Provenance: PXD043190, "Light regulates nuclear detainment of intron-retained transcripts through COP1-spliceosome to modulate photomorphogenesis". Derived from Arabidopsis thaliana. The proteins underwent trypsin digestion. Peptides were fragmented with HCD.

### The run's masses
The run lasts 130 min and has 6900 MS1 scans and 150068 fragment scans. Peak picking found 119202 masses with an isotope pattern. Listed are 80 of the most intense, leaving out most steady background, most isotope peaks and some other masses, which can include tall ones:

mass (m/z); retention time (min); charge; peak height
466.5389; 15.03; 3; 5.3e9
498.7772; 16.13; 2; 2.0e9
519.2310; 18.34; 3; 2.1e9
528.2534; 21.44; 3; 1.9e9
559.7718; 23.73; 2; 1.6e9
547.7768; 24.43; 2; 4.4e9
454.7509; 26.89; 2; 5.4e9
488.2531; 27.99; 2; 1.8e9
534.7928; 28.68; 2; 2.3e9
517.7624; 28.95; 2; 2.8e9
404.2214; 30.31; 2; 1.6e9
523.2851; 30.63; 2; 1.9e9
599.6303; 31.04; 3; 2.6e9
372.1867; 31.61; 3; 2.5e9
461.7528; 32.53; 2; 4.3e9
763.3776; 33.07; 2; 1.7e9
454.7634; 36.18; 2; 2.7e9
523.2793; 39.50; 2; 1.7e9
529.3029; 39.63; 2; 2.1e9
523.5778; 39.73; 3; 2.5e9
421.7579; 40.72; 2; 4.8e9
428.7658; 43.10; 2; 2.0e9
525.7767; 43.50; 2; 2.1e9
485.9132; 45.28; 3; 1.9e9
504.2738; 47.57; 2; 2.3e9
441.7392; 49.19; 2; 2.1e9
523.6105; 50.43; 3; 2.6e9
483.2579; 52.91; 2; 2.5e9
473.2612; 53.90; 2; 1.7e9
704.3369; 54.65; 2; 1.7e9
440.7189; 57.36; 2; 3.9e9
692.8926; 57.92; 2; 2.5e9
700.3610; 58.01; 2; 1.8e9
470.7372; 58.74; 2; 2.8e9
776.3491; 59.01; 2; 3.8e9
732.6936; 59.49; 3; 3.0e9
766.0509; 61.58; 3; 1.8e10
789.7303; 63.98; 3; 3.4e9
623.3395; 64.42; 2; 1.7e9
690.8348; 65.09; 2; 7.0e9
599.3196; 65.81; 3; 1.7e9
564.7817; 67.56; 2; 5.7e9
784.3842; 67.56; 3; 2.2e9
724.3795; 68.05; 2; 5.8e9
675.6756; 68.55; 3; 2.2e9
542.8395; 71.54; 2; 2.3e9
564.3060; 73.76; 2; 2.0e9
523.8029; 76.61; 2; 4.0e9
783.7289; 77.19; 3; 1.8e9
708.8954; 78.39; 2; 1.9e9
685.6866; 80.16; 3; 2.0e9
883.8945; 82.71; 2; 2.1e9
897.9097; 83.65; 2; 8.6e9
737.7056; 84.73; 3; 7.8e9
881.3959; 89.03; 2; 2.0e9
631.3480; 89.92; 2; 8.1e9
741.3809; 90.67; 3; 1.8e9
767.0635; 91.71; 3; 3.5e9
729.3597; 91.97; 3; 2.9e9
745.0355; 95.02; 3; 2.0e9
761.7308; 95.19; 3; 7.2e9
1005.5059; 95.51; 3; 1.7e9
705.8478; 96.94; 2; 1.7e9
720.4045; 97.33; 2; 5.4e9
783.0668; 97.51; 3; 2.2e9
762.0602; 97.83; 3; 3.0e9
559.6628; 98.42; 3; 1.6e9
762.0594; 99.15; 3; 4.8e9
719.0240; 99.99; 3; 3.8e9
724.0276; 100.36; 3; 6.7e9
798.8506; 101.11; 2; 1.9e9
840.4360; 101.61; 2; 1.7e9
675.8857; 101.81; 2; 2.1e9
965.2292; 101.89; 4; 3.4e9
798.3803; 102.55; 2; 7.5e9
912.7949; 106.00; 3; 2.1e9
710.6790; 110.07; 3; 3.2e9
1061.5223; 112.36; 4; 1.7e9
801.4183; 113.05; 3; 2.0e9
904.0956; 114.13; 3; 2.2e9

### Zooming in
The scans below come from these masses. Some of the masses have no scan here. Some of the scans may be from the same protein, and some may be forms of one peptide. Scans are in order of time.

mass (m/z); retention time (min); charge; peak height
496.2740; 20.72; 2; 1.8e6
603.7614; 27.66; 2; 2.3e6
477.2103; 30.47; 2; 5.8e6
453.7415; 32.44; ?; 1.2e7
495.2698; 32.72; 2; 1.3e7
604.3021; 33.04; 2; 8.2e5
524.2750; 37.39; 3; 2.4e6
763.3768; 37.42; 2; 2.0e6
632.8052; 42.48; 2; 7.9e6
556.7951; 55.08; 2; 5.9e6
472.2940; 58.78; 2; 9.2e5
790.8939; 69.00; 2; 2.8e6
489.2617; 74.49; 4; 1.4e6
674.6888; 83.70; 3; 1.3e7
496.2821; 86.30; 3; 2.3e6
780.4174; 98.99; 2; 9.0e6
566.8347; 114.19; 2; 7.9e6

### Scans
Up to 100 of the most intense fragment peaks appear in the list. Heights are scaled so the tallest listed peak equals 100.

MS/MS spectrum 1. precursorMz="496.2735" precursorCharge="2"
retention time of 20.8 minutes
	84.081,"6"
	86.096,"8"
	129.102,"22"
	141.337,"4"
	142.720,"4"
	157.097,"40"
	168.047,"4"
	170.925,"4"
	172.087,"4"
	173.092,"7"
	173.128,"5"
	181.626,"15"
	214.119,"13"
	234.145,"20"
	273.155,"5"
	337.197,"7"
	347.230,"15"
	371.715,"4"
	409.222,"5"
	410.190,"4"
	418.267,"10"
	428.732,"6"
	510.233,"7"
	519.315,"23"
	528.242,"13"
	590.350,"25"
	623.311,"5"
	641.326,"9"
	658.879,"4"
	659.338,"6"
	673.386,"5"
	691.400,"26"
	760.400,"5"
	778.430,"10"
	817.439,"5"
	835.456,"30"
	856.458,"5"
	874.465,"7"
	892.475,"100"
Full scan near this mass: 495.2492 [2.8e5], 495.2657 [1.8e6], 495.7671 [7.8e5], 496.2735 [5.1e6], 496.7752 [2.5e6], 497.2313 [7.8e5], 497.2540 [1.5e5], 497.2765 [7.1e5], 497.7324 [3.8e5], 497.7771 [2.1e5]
Peak labels:
234.145: y2
347.230: y3
418.267: y4
519.315: y5
590.350: y6
691.400: y7
778.430: y8
835.456: y9
892.475: y10
157.097: b2
214.119: b3
673.386: y7-H2O
337.197: y7-H2O^2+
817.439: y9-H2O
409.222: y9-H2O^2+
874.465: y10-H2O
129.102: a2
173.092: int. TA
84.081: imm. K-NH3
86.096: imm. L/I
Proposed sequence: VGGSTATALSK 99%
Protein: At1g50450/F11F12_20 (At1g50450, Q94BZ0)

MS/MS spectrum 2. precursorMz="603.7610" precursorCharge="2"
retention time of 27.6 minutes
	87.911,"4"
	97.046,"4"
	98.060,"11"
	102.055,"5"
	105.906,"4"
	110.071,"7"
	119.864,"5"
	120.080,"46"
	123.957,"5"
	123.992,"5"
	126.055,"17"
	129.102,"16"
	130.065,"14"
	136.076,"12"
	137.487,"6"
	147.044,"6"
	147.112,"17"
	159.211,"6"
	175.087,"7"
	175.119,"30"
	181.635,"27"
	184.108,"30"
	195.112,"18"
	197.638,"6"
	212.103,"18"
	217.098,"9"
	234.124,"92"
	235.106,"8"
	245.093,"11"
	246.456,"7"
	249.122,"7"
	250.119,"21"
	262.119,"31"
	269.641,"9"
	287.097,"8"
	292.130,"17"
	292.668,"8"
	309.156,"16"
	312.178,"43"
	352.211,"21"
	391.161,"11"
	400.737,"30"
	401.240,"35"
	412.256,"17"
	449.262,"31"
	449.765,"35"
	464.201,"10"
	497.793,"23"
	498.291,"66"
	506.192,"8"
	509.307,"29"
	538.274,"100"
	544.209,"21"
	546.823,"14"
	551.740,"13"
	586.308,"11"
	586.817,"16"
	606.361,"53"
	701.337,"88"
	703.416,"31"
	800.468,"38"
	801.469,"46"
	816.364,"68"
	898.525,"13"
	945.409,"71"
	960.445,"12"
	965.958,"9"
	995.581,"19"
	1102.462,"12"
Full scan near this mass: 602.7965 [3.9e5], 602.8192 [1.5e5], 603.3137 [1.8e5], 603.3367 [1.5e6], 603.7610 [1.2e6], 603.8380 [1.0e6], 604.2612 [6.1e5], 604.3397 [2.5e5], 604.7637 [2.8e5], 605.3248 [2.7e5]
Peak labels:
175.119: y1
312.178: y2
538.274: y4
269.641: y4^2+
701.337: y5
816.364: y6
945.409: y7
262.119: b2
391.161: b3
506.192: b4
464.201: y7-H2O^2+
245.093: b2-NH3
234.124: a2
102.055: imm. E
110.071: imm. H
120.080: imm. F
136.076: imm. Y
Proposed sequence: NFEDYPEHR 99%
Protein: Protein EXPORTIN 1A (XPO1, Q9SMV6) (or a close relative)
Probably co-isolated: NPPPPPPPPPAK [z=2] - y1 147.112, b2 212.103, b3 309.156, y4 412.256, y5 509.307, y6 606.361, y7 703.416, y8 800.468

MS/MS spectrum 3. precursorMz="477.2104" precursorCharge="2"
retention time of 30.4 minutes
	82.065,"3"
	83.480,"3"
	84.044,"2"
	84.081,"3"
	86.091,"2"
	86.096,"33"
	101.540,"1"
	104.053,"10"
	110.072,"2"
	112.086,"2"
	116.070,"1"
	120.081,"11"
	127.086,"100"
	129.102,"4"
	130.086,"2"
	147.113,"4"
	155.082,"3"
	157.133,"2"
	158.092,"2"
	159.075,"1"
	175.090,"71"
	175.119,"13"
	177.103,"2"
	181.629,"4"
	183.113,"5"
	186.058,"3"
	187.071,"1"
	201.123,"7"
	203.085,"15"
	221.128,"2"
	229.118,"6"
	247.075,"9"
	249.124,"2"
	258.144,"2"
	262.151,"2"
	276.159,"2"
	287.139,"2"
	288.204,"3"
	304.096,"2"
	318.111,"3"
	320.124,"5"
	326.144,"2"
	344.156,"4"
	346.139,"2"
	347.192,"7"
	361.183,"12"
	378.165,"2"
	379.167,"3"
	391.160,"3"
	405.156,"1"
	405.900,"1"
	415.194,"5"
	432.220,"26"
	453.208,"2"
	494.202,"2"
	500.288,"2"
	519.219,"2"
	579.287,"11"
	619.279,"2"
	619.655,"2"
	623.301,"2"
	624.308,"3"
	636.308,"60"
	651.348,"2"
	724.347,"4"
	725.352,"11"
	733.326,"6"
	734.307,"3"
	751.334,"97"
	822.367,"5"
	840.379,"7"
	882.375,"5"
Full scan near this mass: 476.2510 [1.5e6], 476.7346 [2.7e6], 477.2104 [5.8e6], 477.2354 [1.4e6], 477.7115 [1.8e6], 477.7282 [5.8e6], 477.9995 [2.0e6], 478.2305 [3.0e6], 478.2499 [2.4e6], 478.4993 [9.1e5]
Peak labels:
175.119: y1
361.183: y3
432.220: y4
579.287: y5
636.308: y6
751.334: y7
882.375: y8
203.085: b2
318.111: b3
158.092: y1-NH3
344.156: y3-NH3
415.194: y4-NH3
619.279: y6-NH3
733.326: y7-H2O
734.307: y7-NH3
175.090: a2
159.075: int. GE-CO
187.071: int. GE
247.075: int. MD
304.096: int. MDG
320.124: int. DGF
391.160: int. DGFA
84.044: imm. E-H2O
104.053: imm. M
112.086: imm. R-NH3
120.081: imm. F
Proposed sequence: AMDGFAGER 99%
Protein: At1g50450/F11F12_20 (At1g50450, Q94BZ0)

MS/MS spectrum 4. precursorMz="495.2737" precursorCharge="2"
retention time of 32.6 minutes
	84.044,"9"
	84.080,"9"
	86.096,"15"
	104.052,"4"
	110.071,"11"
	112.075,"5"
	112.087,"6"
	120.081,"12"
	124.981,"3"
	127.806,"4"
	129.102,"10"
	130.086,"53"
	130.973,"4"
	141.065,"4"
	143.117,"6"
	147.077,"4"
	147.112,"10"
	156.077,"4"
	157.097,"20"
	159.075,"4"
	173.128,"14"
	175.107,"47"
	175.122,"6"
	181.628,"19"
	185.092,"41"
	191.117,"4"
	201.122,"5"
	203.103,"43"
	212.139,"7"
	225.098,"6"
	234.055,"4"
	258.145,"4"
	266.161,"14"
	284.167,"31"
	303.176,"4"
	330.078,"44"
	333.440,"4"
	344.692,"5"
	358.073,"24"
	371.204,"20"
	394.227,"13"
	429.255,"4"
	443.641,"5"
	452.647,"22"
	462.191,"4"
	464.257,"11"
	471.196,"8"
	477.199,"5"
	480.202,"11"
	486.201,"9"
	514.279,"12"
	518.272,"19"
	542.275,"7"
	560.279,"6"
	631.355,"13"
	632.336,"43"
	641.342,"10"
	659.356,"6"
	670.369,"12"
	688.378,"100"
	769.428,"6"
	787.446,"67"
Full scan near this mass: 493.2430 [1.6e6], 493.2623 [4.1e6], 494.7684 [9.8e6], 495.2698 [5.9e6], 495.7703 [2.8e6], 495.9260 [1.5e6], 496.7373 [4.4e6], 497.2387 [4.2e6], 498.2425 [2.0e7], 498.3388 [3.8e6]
Peak labels:
147.112: y1
371.204: y3
518.272: y4
631.355: y5
688.378: y6
344.692: y6^2+
787.446: y7
394.227: y7^2+
203.103: b2
129.102: y1-H2O
130.086: y1-NH3
266.161: y2-H2O
670.369: y6-H2O
769.428: y7-H2O
185.092: b2-H2O
175.107: a2
157.097: int. VG
173.128: int. TV-CO
201.122: int. TV
225.098: int. SH
258.145: int. TVG
84.080: imm. K-NH3
86.096: imm. L/I
110.071: imm. H
120.081: imm. F
Proposed sequence: TTVGLFSHK 99%
Protein: At1g50450/F11F12_20 (At1g50450, Q94BZ0)

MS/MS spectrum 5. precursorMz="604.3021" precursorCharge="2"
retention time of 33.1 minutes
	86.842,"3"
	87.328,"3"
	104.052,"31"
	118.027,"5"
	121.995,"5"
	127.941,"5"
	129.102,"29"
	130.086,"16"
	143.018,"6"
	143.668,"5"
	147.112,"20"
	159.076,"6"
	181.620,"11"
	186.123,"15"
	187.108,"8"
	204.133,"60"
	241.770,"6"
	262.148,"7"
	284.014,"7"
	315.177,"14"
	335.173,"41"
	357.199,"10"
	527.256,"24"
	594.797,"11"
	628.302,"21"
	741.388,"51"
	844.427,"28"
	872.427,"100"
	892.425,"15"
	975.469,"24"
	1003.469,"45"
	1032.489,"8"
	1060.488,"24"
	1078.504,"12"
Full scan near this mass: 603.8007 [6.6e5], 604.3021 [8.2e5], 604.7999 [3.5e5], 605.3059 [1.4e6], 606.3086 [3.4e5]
Peak labels:
147.112: y1
204.133: y2
335.173: y3
892.425: y8
159.076: b2
315.177: b3
527.256: b5
628.302: b6
741.388: b7
872.427: b8
1003.469: b9
1060.488: b10
129.102: y1-H2O
130.086: y1-NH3
186.123: y2-H2O
187.108: y2-NH3
844.427: a8
975.469: a9
1032.489: a10
594.797: precursor-H2O^2+
104.052: imm. M
Proposed sequence: SARPDTLMMGK picked at isotope +1 99%
Protein: hypothetical protein (At1g79390, A0A178WFR4)

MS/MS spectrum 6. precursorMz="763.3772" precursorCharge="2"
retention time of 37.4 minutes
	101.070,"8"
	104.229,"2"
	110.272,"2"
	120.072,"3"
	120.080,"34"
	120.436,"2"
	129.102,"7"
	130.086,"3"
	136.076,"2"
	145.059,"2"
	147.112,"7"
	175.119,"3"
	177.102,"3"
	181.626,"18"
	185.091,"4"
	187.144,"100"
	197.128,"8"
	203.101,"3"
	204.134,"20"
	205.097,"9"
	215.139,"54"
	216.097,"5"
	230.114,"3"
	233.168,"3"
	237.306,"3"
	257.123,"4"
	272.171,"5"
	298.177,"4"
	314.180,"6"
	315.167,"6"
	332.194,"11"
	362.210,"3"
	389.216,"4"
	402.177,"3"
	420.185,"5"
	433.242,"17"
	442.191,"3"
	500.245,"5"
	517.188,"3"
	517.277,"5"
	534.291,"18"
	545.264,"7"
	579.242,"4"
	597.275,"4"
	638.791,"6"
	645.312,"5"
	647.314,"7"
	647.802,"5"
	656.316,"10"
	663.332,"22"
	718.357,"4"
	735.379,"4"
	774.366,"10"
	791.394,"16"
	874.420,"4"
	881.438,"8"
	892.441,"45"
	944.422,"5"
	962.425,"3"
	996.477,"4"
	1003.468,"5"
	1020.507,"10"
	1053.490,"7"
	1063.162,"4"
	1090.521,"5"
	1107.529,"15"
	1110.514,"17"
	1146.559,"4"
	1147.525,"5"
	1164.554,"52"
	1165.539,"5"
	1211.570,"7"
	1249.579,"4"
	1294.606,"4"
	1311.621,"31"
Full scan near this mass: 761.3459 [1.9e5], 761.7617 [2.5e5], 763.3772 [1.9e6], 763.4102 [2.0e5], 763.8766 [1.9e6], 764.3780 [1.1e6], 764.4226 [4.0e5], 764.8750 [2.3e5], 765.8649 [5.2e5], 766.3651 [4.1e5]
Peak labels:
147.112: y1
204.134: y2
332.194: y3
433.242: y4
534.291: y5
663.332: y6
791.394: y7
892.441: y8
1020.507: y9
1107.529: y10
1164.554: y11
1311.621: y12
656.316: y12^2+
215.139: b2
362.210: b3
735.379: b7
129.102: y1-H2O
130.086: y1-NH3
315.167: y3-NH3
645.312: y6-H2O
774.366: y7-NH3
874.420: y8-H2O
1003.468: y9-NH3
1090.521: y10-NH3
545.264: y10-H2O^2+
1146.559: y11-H2O
1147.525: y11-NH3
1294.606: y12-NH3
647.314: y12-H2O^2+
647.802: y12-NH3^2+
197.128: b2-H2O
187.144: a2
177.102: int. FG-CO
185.091: int. TT-H2O
203.101: int. TT
205.097: int. FG
216.097: int. SQ
230.114: int. QT
101.070: imm. Q
120.080: imm. F
Proposed sequence: TLFGSQTQETTQGK 99%
Protein: K(+) efflux antiporter 2, chloroplastic (KEA2, O65272)

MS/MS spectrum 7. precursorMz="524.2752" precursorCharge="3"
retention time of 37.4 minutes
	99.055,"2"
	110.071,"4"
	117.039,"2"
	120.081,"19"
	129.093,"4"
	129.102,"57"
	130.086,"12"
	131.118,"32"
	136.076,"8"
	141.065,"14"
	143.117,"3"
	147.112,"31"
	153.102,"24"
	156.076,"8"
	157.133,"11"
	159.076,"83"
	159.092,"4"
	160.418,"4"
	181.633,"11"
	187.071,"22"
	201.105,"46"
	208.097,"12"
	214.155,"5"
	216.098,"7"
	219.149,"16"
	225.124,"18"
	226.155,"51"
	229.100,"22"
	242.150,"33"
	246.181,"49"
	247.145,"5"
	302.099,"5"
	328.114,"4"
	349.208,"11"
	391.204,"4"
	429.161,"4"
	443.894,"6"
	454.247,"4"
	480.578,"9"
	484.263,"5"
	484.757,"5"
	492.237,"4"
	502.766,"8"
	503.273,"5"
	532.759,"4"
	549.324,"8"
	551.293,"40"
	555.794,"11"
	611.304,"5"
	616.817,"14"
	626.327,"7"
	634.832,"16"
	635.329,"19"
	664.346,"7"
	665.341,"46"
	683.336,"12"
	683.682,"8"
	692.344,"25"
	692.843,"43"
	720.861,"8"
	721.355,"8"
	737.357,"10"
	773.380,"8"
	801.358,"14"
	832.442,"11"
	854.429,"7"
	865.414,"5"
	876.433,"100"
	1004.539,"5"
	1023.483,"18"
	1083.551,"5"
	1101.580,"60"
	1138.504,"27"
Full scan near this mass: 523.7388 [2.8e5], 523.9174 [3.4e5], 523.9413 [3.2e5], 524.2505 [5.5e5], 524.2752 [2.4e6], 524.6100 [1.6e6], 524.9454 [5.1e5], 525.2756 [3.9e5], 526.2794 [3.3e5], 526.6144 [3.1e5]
Peak labels:
147.112: y1
349.208: y3
549.324: y5
664.346: y6
876.433: y8
1004.539: y9
502.766: y9^2+
1101.580: y10
551.293: y10^2+
616.817: y11^2+
665.341: y12^2+
443.894: y12^3+
242.150: b2
454.247: b8^2+
129.102: y1-H2O
130.086: y1-NH3
1083.551: y10-H2O
720.861: y13-NH3^2+
225.124: b2-NH3
214.155: a2
328.114: int. PDD
429.161: int. PDDT
Proposed sequence: IQPMPKPDDTVTTK 99%
Protein: hypothetical protein (At1g79390, A0A178WFR4)

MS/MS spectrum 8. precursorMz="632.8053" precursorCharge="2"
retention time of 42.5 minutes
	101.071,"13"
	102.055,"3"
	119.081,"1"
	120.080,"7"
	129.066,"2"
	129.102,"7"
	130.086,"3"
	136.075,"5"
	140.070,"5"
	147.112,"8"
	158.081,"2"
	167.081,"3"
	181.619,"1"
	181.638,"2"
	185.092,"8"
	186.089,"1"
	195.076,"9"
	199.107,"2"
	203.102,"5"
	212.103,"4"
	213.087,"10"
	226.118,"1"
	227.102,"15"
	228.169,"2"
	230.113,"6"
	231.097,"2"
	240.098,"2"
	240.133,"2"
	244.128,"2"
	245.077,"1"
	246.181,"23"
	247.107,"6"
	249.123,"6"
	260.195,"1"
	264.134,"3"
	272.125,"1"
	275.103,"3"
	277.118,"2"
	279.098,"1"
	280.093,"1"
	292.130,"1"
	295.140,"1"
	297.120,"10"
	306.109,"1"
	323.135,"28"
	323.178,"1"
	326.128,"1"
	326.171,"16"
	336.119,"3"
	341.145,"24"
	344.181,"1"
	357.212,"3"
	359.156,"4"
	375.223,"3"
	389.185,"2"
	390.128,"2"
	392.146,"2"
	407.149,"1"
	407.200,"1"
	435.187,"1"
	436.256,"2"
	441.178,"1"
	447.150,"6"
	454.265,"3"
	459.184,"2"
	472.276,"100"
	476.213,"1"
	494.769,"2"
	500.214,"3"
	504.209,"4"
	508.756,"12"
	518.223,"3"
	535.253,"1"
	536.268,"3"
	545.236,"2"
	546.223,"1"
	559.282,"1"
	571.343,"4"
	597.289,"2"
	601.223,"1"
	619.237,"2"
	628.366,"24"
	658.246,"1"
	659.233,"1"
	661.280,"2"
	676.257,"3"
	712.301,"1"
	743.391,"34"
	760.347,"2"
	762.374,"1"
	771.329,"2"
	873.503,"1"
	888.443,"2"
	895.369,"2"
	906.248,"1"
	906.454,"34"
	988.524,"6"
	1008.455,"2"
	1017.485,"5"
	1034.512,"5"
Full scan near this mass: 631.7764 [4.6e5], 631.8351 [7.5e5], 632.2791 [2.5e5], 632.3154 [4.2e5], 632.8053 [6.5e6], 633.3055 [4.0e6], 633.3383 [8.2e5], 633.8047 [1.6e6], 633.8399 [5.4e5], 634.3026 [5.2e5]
Peak labels:
147.112: y1
246.181: y2
375.223: y3
472.276: y4
571.343: y5
628.366: y6
743.391: y7
906.454: y8
1034.512: y9
231.097: b2
359.156: b3
129.102: y1-H2O
130.086: y1-NH3
228.169: y2-H2O
357.212: y3-H2O
454.265: y4-H2O
888.443: y8-H2O
1017.485: y9-NH3
508.756: y9-H2O^2+
559.282: y10-H2O^2+
213.087: b2-H2O
341.145: b3-H2O
504.209: b4-H2O
619.237: b5-H2O
676.257: b6-H2O
102.055: a1
203.102: a2
199.107: int. PE-CO
212.103: int. TQ-H2O
227.102: int. PE
230.113: int. TQ
264.134: int. QY-CO
272.125: int. DGV
279.098: int. YD
292.130: int. QY
326.171: int. VPE
336.119: int. YDG
435.187: int. YDGV
101.071: imm. Q
136.075: imm. Y
Proposed sequence: ETQYDGVPEVK 99%
Protein: At1g50450/F11F12_20 (At1g50450, Q94BZ0)

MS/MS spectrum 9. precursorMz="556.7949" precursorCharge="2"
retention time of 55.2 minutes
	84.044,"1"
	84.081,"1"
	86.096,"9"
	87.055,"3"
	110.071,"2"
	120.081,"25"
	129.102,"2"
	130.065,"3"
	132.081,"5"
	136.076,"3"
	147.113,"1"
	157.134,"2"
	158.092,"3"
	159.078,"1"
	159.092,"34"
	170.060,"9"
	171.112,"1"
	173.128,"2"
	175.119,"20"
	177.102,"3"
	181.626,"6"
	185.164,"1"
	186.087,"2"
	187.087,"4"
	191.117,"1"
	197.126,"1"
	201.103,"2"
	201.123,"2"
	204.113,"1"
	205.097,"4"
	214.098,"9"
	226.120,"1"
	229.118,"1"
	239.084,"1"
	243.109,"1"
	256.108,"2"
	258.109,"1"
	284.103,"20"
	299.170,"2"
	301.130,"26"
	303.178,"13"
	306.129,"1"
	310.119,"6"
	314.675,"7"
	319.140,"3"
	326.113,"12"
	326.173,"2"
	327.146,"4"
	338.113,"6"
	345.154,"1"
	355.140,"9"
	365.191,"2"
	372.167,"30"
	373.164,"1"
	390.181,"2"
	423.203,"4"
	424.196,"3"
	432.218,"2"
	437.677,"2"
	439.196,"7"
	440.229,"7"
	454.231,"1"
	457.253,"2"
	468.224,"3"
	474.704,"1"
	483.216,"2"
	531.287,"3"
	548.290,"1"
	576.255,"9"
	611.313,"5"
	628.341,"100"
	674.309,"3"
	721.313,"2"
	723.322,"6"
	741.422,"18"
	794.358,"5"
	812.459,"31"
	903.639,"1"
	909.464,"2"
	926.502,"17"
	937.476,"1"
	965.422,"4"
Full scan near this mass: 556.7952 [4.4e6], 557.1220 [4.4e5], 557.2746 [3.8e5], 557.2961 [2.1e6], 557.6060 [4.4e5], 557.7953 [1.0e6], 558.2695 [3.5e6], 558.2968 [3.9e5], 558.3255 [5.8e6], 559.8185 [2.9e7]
Peak labels:
175.119: y1
303.178: y2
432.218: y3
531.287: y4
628.341: y5
314.675: y5^2+
741.422: y6
812.459: y7
926.502: y8
301.130: b2
372.167: b3
158.092: y1-NH3
611.313: y5-NH3
284.103: b2-NH3
355.140: b3-NH3
468.224: b4-NH3
186.087: int. NA
197.126: int. PV
201.123: int. VE-CO
229.118: int. VE
258.109: int. EQ
299.170: int. NAL
326.173: int. PVE
454.231: int. PVEQ
84.044: imm. E-H2O
86.096: imm. L/I
87.055: imm. N
159.092: imm. W
Proposed sequence: WNALPVEQR 99%
Protein: Protein EXPORTIN 1A (XPO1, Q9SMV6) (or a close relative)

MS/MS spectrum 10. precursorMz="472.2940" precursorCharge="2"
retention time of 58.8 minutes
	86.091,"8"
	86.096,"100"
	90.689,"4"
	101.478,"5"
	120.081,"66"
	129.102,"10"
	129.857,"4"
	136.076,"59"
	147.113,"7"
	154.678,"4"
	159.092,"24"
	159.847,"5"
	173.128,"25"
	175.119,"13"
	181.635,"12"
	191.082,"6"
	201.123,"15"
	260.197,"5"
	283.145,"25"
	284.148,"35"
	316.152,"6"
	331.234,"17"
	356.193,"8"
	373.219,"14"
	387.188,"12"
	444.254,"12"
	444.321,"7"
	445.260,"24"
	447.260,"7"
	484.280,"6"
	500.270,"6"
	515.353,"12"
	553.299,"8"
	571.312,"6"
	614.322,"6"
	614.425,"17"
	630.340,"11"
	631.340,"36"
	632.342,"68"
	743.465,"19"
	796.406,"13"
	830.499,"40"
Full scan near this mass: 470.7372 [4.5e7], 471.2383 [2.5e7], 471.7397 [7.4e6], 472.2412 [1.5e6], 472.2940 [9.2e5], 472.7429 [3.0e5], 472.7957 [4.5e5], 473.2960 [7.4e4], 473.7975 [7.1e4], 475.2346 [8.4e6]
Peak labels:
147.113: y1
260.197: y2
331.234: y3
444.321: y4
515.353: y5
614.425: y6
743.465: y7
830.499: y8
201.123: b2
500.270: b5
129.102: y1-H2O
173.128: a2
316.152: int. SEV
387.188: int. SEVA
86.096: imm. L/I
Proposed sequence: ISEVAIALK 99%
Protein: K(+) efflux antiporter 2, chloroplastic (KEA2, O65272)

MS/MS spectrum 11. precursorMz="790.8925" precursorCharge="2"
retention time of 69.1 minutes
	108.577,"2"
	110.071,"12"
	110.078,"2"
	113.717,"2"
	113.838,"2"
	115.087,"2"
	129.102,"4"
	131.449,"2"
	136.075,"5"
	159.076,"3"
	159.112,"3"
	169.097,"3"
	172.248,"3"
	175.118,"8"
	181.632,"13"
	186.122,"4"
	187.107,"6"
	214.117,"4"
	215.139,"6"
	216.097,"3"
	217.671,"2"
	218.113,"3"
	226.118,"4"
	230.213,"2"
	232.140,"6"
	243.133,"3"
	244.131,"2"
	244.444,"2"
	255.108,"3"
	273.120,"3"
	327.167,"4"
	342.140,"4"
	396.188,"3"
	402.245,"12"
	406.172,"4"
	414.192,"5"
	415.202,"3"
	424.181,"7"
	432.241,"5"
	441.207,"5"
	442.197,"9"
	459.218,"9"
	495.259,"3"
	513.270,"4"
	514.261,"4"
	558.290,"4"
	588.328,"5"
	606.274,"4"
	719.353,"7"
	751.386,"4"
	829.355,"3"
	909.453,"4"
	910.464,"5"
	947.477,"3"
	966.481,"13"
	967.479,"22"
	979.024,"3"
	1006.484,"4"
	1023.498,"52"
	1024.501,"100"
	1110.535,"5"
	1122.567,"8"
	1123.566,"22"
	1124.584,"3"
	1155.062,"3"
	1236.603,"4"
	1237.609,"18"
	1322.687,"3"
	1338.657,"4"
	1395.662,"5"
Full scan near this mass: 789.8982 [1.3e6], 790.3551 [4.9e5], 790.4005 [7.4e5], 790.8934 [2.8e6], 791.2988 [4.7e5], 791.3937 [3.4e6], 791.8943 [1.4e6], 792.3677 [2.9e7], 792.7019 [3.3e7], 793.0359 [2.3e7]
Peak labels:
175.118: y1
232.140: y2
402.245: y4
588.328: y5
751.386: y6
909.453: y8
966.481: y9
1023.498: y10
1122.567: y11
1236.603: y12
187.107: b2
244.131: b3
459.218: b5
558.290: b6
169.097: b2-H2O
226.118: b3-H2O
327.167: b4-H2O
441.207: b5-H2O
442.197: b5-NH3
159.112: a2
214.117: int. VGG
216.097: int. GGT
255.108: int. GTN-H2O
273.120: int. GTN
136.075: imm. Y
Proposed sequence: VSGTNVGGGTYWGLGR 99%
Protein: Pantothenate kinase 2 (PANK2, Q8L5Y9)

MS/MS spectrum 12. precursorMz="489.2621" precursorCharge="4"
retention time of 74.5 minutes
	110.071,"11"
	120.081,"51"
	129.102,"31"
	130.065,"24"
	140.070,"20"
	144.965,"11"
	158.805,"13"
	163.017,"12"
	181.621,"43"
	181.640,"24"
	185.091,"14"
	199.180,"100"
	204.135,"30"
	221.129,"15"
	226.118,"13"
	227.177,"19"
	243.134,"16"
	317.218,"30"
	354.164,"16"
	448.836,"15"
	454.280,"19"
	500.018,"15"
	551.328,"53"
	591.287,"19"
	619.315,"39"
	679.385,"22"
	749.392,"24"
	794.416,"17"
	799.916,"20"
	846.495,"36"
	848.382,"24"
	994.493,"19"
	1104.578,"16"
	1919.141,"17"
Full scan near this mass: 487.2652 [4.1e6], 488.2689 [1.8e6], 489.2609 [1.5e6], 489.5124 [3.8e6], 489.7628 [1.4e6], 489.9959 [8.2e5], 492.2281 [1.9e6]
Peak labels:
204.135: y2
317.218: y3
454.280: y4
551.328: y5
679.385: y6
794.416: y7
994.493: y9
619.315: y11^2+
749.392: y13^2+
799.916: y14^2+
227.177: b2
129.102: y1-H2O
1104.578: y10-H2O
199.180: a2
226.118: int. QP
243.134: int. IE
110.071: imm. H
120.081: imm. F
Proposed sequence: LIETFLDKAEDQPHIGK 99%
Protein: Protein EXPORTIN 1A (XPO1, Q9SMV6)

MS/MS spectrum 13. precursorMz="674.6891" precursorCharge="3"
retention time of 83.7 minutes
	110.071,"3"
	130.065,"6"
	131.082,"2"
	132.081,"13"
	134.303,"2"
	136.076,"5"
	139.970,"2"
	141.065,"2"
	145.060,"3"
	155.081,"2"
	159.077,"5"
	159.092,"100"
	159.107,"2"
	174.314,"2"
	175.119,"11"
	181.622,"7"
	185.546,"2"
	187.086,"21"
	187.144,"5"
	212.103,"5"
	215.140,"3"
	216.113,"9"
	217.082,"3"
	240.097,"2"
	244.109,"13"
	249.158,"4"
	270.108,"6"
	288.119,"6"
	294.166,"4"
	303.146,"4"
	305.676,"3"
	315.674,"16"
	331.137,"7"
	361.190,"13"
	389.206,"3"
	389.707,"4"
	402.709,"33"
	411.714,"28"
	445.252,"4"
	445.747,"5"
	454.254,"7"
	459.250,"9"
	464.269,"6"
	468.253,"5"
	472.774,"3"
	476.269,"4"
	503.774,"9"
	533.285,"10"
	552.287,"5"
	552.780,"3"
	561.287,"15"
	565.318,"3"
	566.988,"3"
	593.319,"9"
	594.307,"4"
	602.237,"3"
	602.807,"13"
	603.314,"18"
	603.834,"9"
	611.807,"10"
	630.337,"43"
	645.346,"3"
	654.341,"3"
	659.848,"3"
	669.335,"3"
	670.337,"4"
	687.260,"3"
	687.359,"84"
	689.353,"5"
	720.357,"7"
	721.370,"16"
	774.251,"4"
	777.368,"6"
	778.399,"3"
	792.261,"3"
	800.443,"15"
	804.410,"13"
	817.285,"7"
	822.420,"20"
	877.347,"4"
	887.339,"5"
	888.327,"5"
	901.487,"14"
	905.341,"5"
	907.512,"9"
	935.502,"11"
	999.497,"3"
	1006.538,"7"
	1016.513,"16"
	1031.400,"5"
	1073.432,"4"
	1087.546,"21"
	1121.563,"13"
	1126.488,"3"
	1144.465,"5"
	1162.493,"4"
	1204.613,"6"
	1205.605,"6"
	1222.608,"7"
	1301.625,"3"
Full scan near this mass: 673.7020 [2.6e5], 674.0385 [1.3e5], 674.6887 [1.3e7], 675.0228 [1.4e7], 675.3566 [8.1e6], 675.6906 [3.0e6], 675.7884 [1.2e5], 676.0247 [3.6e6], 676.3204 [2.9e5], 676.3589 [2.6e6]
Peak labels: none
Proposed sequence: no reliable match

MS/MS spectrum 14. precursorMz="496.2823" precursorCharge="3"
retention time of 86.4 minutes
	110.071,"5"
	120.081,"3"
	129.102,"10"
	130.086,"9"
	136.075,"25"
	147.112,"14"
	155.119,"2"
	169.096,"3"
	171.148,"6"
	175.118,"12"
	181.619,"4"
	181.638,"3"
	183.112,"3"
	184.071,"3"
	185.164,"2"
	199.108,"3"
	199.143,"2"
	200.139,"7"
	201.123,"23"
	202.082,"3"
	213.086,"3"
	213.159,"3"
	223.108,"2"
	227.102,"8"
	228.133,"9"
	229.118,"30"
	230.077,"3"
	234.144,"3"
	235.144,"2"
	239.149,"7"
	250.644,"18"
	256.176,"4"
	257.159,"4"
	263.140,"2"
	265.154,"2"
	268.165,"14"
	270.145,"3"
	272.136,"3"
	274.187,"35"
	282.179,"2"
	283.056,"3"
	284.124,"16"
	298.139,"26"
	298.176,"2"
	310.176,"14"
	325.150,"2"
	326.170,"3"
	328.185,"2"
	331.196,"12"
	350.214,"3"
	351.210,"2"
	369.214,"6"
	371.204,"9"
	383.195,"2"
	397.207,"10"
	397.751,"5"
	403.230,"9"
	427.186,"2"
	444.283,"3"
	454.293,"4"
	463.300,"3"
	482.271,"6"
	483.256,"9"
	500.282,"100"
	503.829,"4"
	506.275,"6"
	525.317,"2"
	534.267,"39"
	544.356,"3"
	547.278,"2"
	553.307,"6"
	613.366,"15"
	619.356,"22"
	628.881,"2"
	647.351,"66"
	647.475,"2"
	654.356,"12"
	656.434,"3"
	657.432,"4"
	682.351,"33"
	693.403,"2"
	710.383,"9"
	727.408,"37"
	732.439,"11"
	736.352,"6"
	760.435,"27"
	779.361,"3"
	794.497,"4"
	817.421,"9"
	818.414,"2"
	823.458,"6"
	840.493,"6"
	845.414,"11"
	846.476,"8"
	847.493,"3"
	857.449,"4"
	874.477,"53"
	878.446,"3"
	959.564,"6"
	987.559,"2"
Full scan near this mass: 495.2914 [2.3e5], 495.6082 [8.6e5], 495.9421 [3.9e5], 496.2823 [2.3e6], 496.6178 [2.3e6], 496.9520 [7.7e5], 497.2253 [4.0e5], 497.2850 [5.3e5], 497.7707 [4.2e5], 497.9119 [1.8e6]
Peak labels:
175.118: y1
274.187: y2
403.230: y3
500.282: y4
250.644: y4^2+
613.366: y5
727.408: y6
840.493: y7
272.136: b2
371.204: b3
534.267: b4
647.351: b5
760.435: b6
874.477: b7
987.559: b8
256.176: y2-H2O
257.159: y2-NH3
482.271: y4-H2O
483.256: y4-NH3
710.383: y6-NH3
823.458: y7-NH3
857.449: b7-NH3
506.275: a4
619.356: a5
732.439: a6
959.564: a8
199.108: int. PE-CO
200.139: int. LN-CO
201.123: int. EV-CO
227.102: int. PE
228.133: int. LN
229.118: int. EV
235.144: int. VY-CO
263.140: int. VY
326.170: int. PEV
136.075: imm. Y
Proposed sequence: RDVYLLNLPEVR 99%
Protein: At1g50450/F11F12_20 (At1g50450, Q94BZ0)

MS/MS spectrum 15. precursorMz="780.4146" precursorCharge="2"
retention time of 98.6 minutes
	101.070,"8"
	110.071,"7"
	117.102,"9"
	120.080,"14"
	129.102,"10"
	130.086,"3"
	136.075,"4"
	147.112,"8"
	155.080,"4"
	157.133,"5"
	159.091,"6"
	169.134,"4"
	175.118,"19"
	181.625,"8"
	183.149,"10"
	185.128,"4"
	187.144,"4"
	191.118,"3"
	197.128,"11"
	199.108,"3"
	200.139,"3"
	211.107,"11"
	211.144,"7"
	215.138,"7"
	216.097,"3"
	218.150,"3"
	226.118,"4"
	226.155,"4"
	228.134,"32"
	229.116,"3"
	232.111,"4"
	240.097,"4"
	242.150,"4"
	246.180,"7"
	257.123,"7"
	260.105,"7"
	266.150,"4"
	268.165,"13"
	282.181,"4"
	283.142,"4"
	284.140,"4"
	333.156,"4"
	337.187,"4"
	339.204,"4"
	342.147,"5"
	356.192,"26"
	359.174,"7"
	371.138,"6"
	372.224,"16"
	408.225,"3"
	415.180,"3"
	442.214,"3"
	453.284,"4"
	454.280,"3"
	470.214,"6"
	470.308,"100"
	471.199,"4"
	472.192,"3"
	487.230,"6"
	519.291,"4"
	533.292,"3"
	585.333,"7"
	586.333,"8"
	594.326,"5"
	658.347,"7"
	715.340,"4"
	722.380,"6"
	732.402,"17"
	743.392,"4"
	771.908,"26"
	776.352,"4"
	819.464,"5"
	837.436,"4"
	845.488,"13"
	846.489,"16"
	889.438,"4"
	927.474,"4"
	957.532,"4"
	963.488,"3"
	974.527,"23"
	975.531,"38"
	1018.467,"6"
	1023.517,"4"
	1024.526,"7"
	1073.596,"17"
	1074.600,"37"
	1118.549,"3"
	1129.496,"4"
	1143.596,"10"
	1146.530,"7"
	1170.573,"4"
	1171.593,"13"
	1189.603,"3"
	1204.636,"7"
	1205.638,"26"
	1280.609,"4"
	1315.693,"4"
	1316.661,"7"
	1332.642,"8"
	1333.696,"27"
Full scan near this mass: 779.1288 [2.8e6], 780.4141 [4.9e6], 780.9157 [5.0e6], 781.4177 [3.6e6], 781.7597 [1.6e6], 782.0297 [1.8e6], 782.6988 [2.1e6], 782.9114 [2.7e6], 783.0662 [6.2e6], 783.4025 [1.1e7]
Peak labels:
175.118: y1
470.308: y4
585.333: y5
732.402: y6
845.488: y7
974.527: y8
1073.596: y9
1204.636: y10
228.134: b2
356.192: b3
487.230: b4
715.340: b6
453.284: y4-NH3
211.107: b2-NH3
200.139: a2
771.908: precursor-NH3^2+
359.174: int. QMV
101.070: imm. Q
120.080: imm. F
Proposed sequence: VQQMVELFDPVVR 99%
Protein: At1g50450/F11F12_20 (At1g50450, Q94BZ0)

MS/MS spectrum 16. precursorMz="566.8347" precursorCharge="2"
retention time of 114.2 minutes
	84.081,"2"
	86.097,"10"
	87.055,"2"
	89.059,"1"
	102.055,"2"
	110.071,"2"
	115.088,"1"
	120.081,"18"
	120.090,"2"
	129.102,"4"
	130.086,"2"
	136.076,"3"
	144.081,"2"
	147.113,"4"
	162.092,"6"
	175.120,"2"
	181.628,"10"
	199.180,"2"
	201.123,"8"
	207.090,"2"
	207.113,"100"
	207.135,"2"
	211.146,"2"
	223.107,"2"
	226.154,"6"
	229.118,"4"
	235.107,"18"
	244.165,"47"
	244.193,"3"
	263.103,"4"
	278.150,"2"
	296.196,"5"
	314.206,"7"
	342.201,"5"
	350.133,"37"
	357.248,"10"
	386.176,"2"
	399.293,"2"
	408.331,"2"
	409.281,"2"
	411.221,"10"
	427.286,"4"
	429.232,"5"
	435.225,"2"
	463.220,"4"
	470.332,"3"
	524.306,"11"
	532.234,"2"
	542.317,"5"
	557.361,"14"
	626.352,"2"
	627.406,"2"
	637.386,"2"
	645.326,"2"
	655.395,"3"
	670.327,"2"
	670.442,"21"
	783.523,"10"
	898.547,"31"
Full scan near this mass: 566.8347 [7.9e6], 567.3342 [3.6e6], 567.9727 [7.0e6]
Peak labels:
147.113: y1
244.165: y2
357.248: y3
470.332: y4
557.361: y5
670.442: y6
783.523: y7
898.547: y8
235.107: b2
350.133: b3
463.220: b4
129.102: y1-H2O
130.086: y1-NH3
226.154: y2-H2O
645.326: b6-H2O
207.113: a2
435.225: a4
201.123: int. LS
229.118: int. DL
263.103: int. FD
296.196: int. LLS-H2O
314.206: int. LLS
342.201: int. DLL
429.232: int. DLLS
84.081: imm. K-NH3
86.097: imm. L/I
120.081: imm. F
Proposed sequence: SFDLLSLLPK 99%
Protein: 5-methyltetrahydropteroyltriglutamate--homocysteine methyltransferase 2 (MS2, Q9SRV5)

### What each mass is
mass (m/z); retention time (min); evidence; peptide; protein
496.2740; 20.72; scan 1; VGGSTATALSK; At1g50450/F11F12_20 (Q94BZ0)
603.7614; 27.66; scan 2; NFEDYPEHR; XPO1 (or a close relative)
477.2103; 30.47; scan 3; AMDGFAGER; At1g50450/F11F12_20 (Q94BZ0)
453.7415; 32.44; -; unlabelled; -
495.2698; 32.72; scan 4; TTVGLFSHK; At1g50450/F11F12_20 (Q94BZ0)
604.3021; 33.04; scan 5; SARPDTLMMGK picked at isotope +1; hypothetical protein (A0A178WFR4)
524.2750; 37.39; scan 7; IQPMPKPDDTVTTK; hypothetical protein (A0A178WFR4)
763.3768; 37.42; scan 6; TLFGSQTQETTQGK; KEA2
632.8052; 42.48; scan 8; ETQYDGVPEVK; At1g50450/F11F12_20 (Q94BZ0)
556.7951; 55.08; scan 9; WNALPVEQR; XPO1 (or a close relative)
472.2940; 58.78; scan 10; ISEVAIALK; KEA2
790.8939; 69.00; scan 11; VSGTNVGGGTYWGLGR; PANK2
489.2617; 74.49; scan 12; LIETFLDKAEDQPHIGK; XPO1
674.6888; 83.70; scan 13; unlabelled; -
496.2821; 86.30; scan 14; RDVYLLNLPEVR; At1g50450/F11F12_20 (Q94BZ0)
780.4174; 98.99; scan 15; VQQMVELFDPVVR; At1g50450/F11F12_20 (Q94BZ0)
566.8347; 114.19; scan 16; SFDLLSLLPK; MS2

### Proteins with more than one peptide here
- Scans 1, 3, 4, 8, 14 and 15: 6 peptides of At1g50450/F11F12_20 (At1g50450, Q94BZ0). These scans cover residues 21-31, 50-60, 254-265, 309-330 and 344-352 of its 428 residues.
- Scans 2, 9 and 12: 3 peptides of Protein EXPORTIN 1A (XPO1, Q9SMV6). These scans cover residues 82-90, 761-777 and 840-848 of its 1075 residues. 2 of the peptides could also come from a close relative.
- Scans 5 and 7: 2 peptides of hypothetical protein (At1g79390, A0A178WFR4). These scans cover residues 61-71 and 111-124 of its 126 residues.
- Scans 6 and 10: 2 peptides of K(+) efflux antiporter 2, chloroplastic (KEA2, O65272). These scans cover residues 174-182 and 348-361 of its 1174 residues.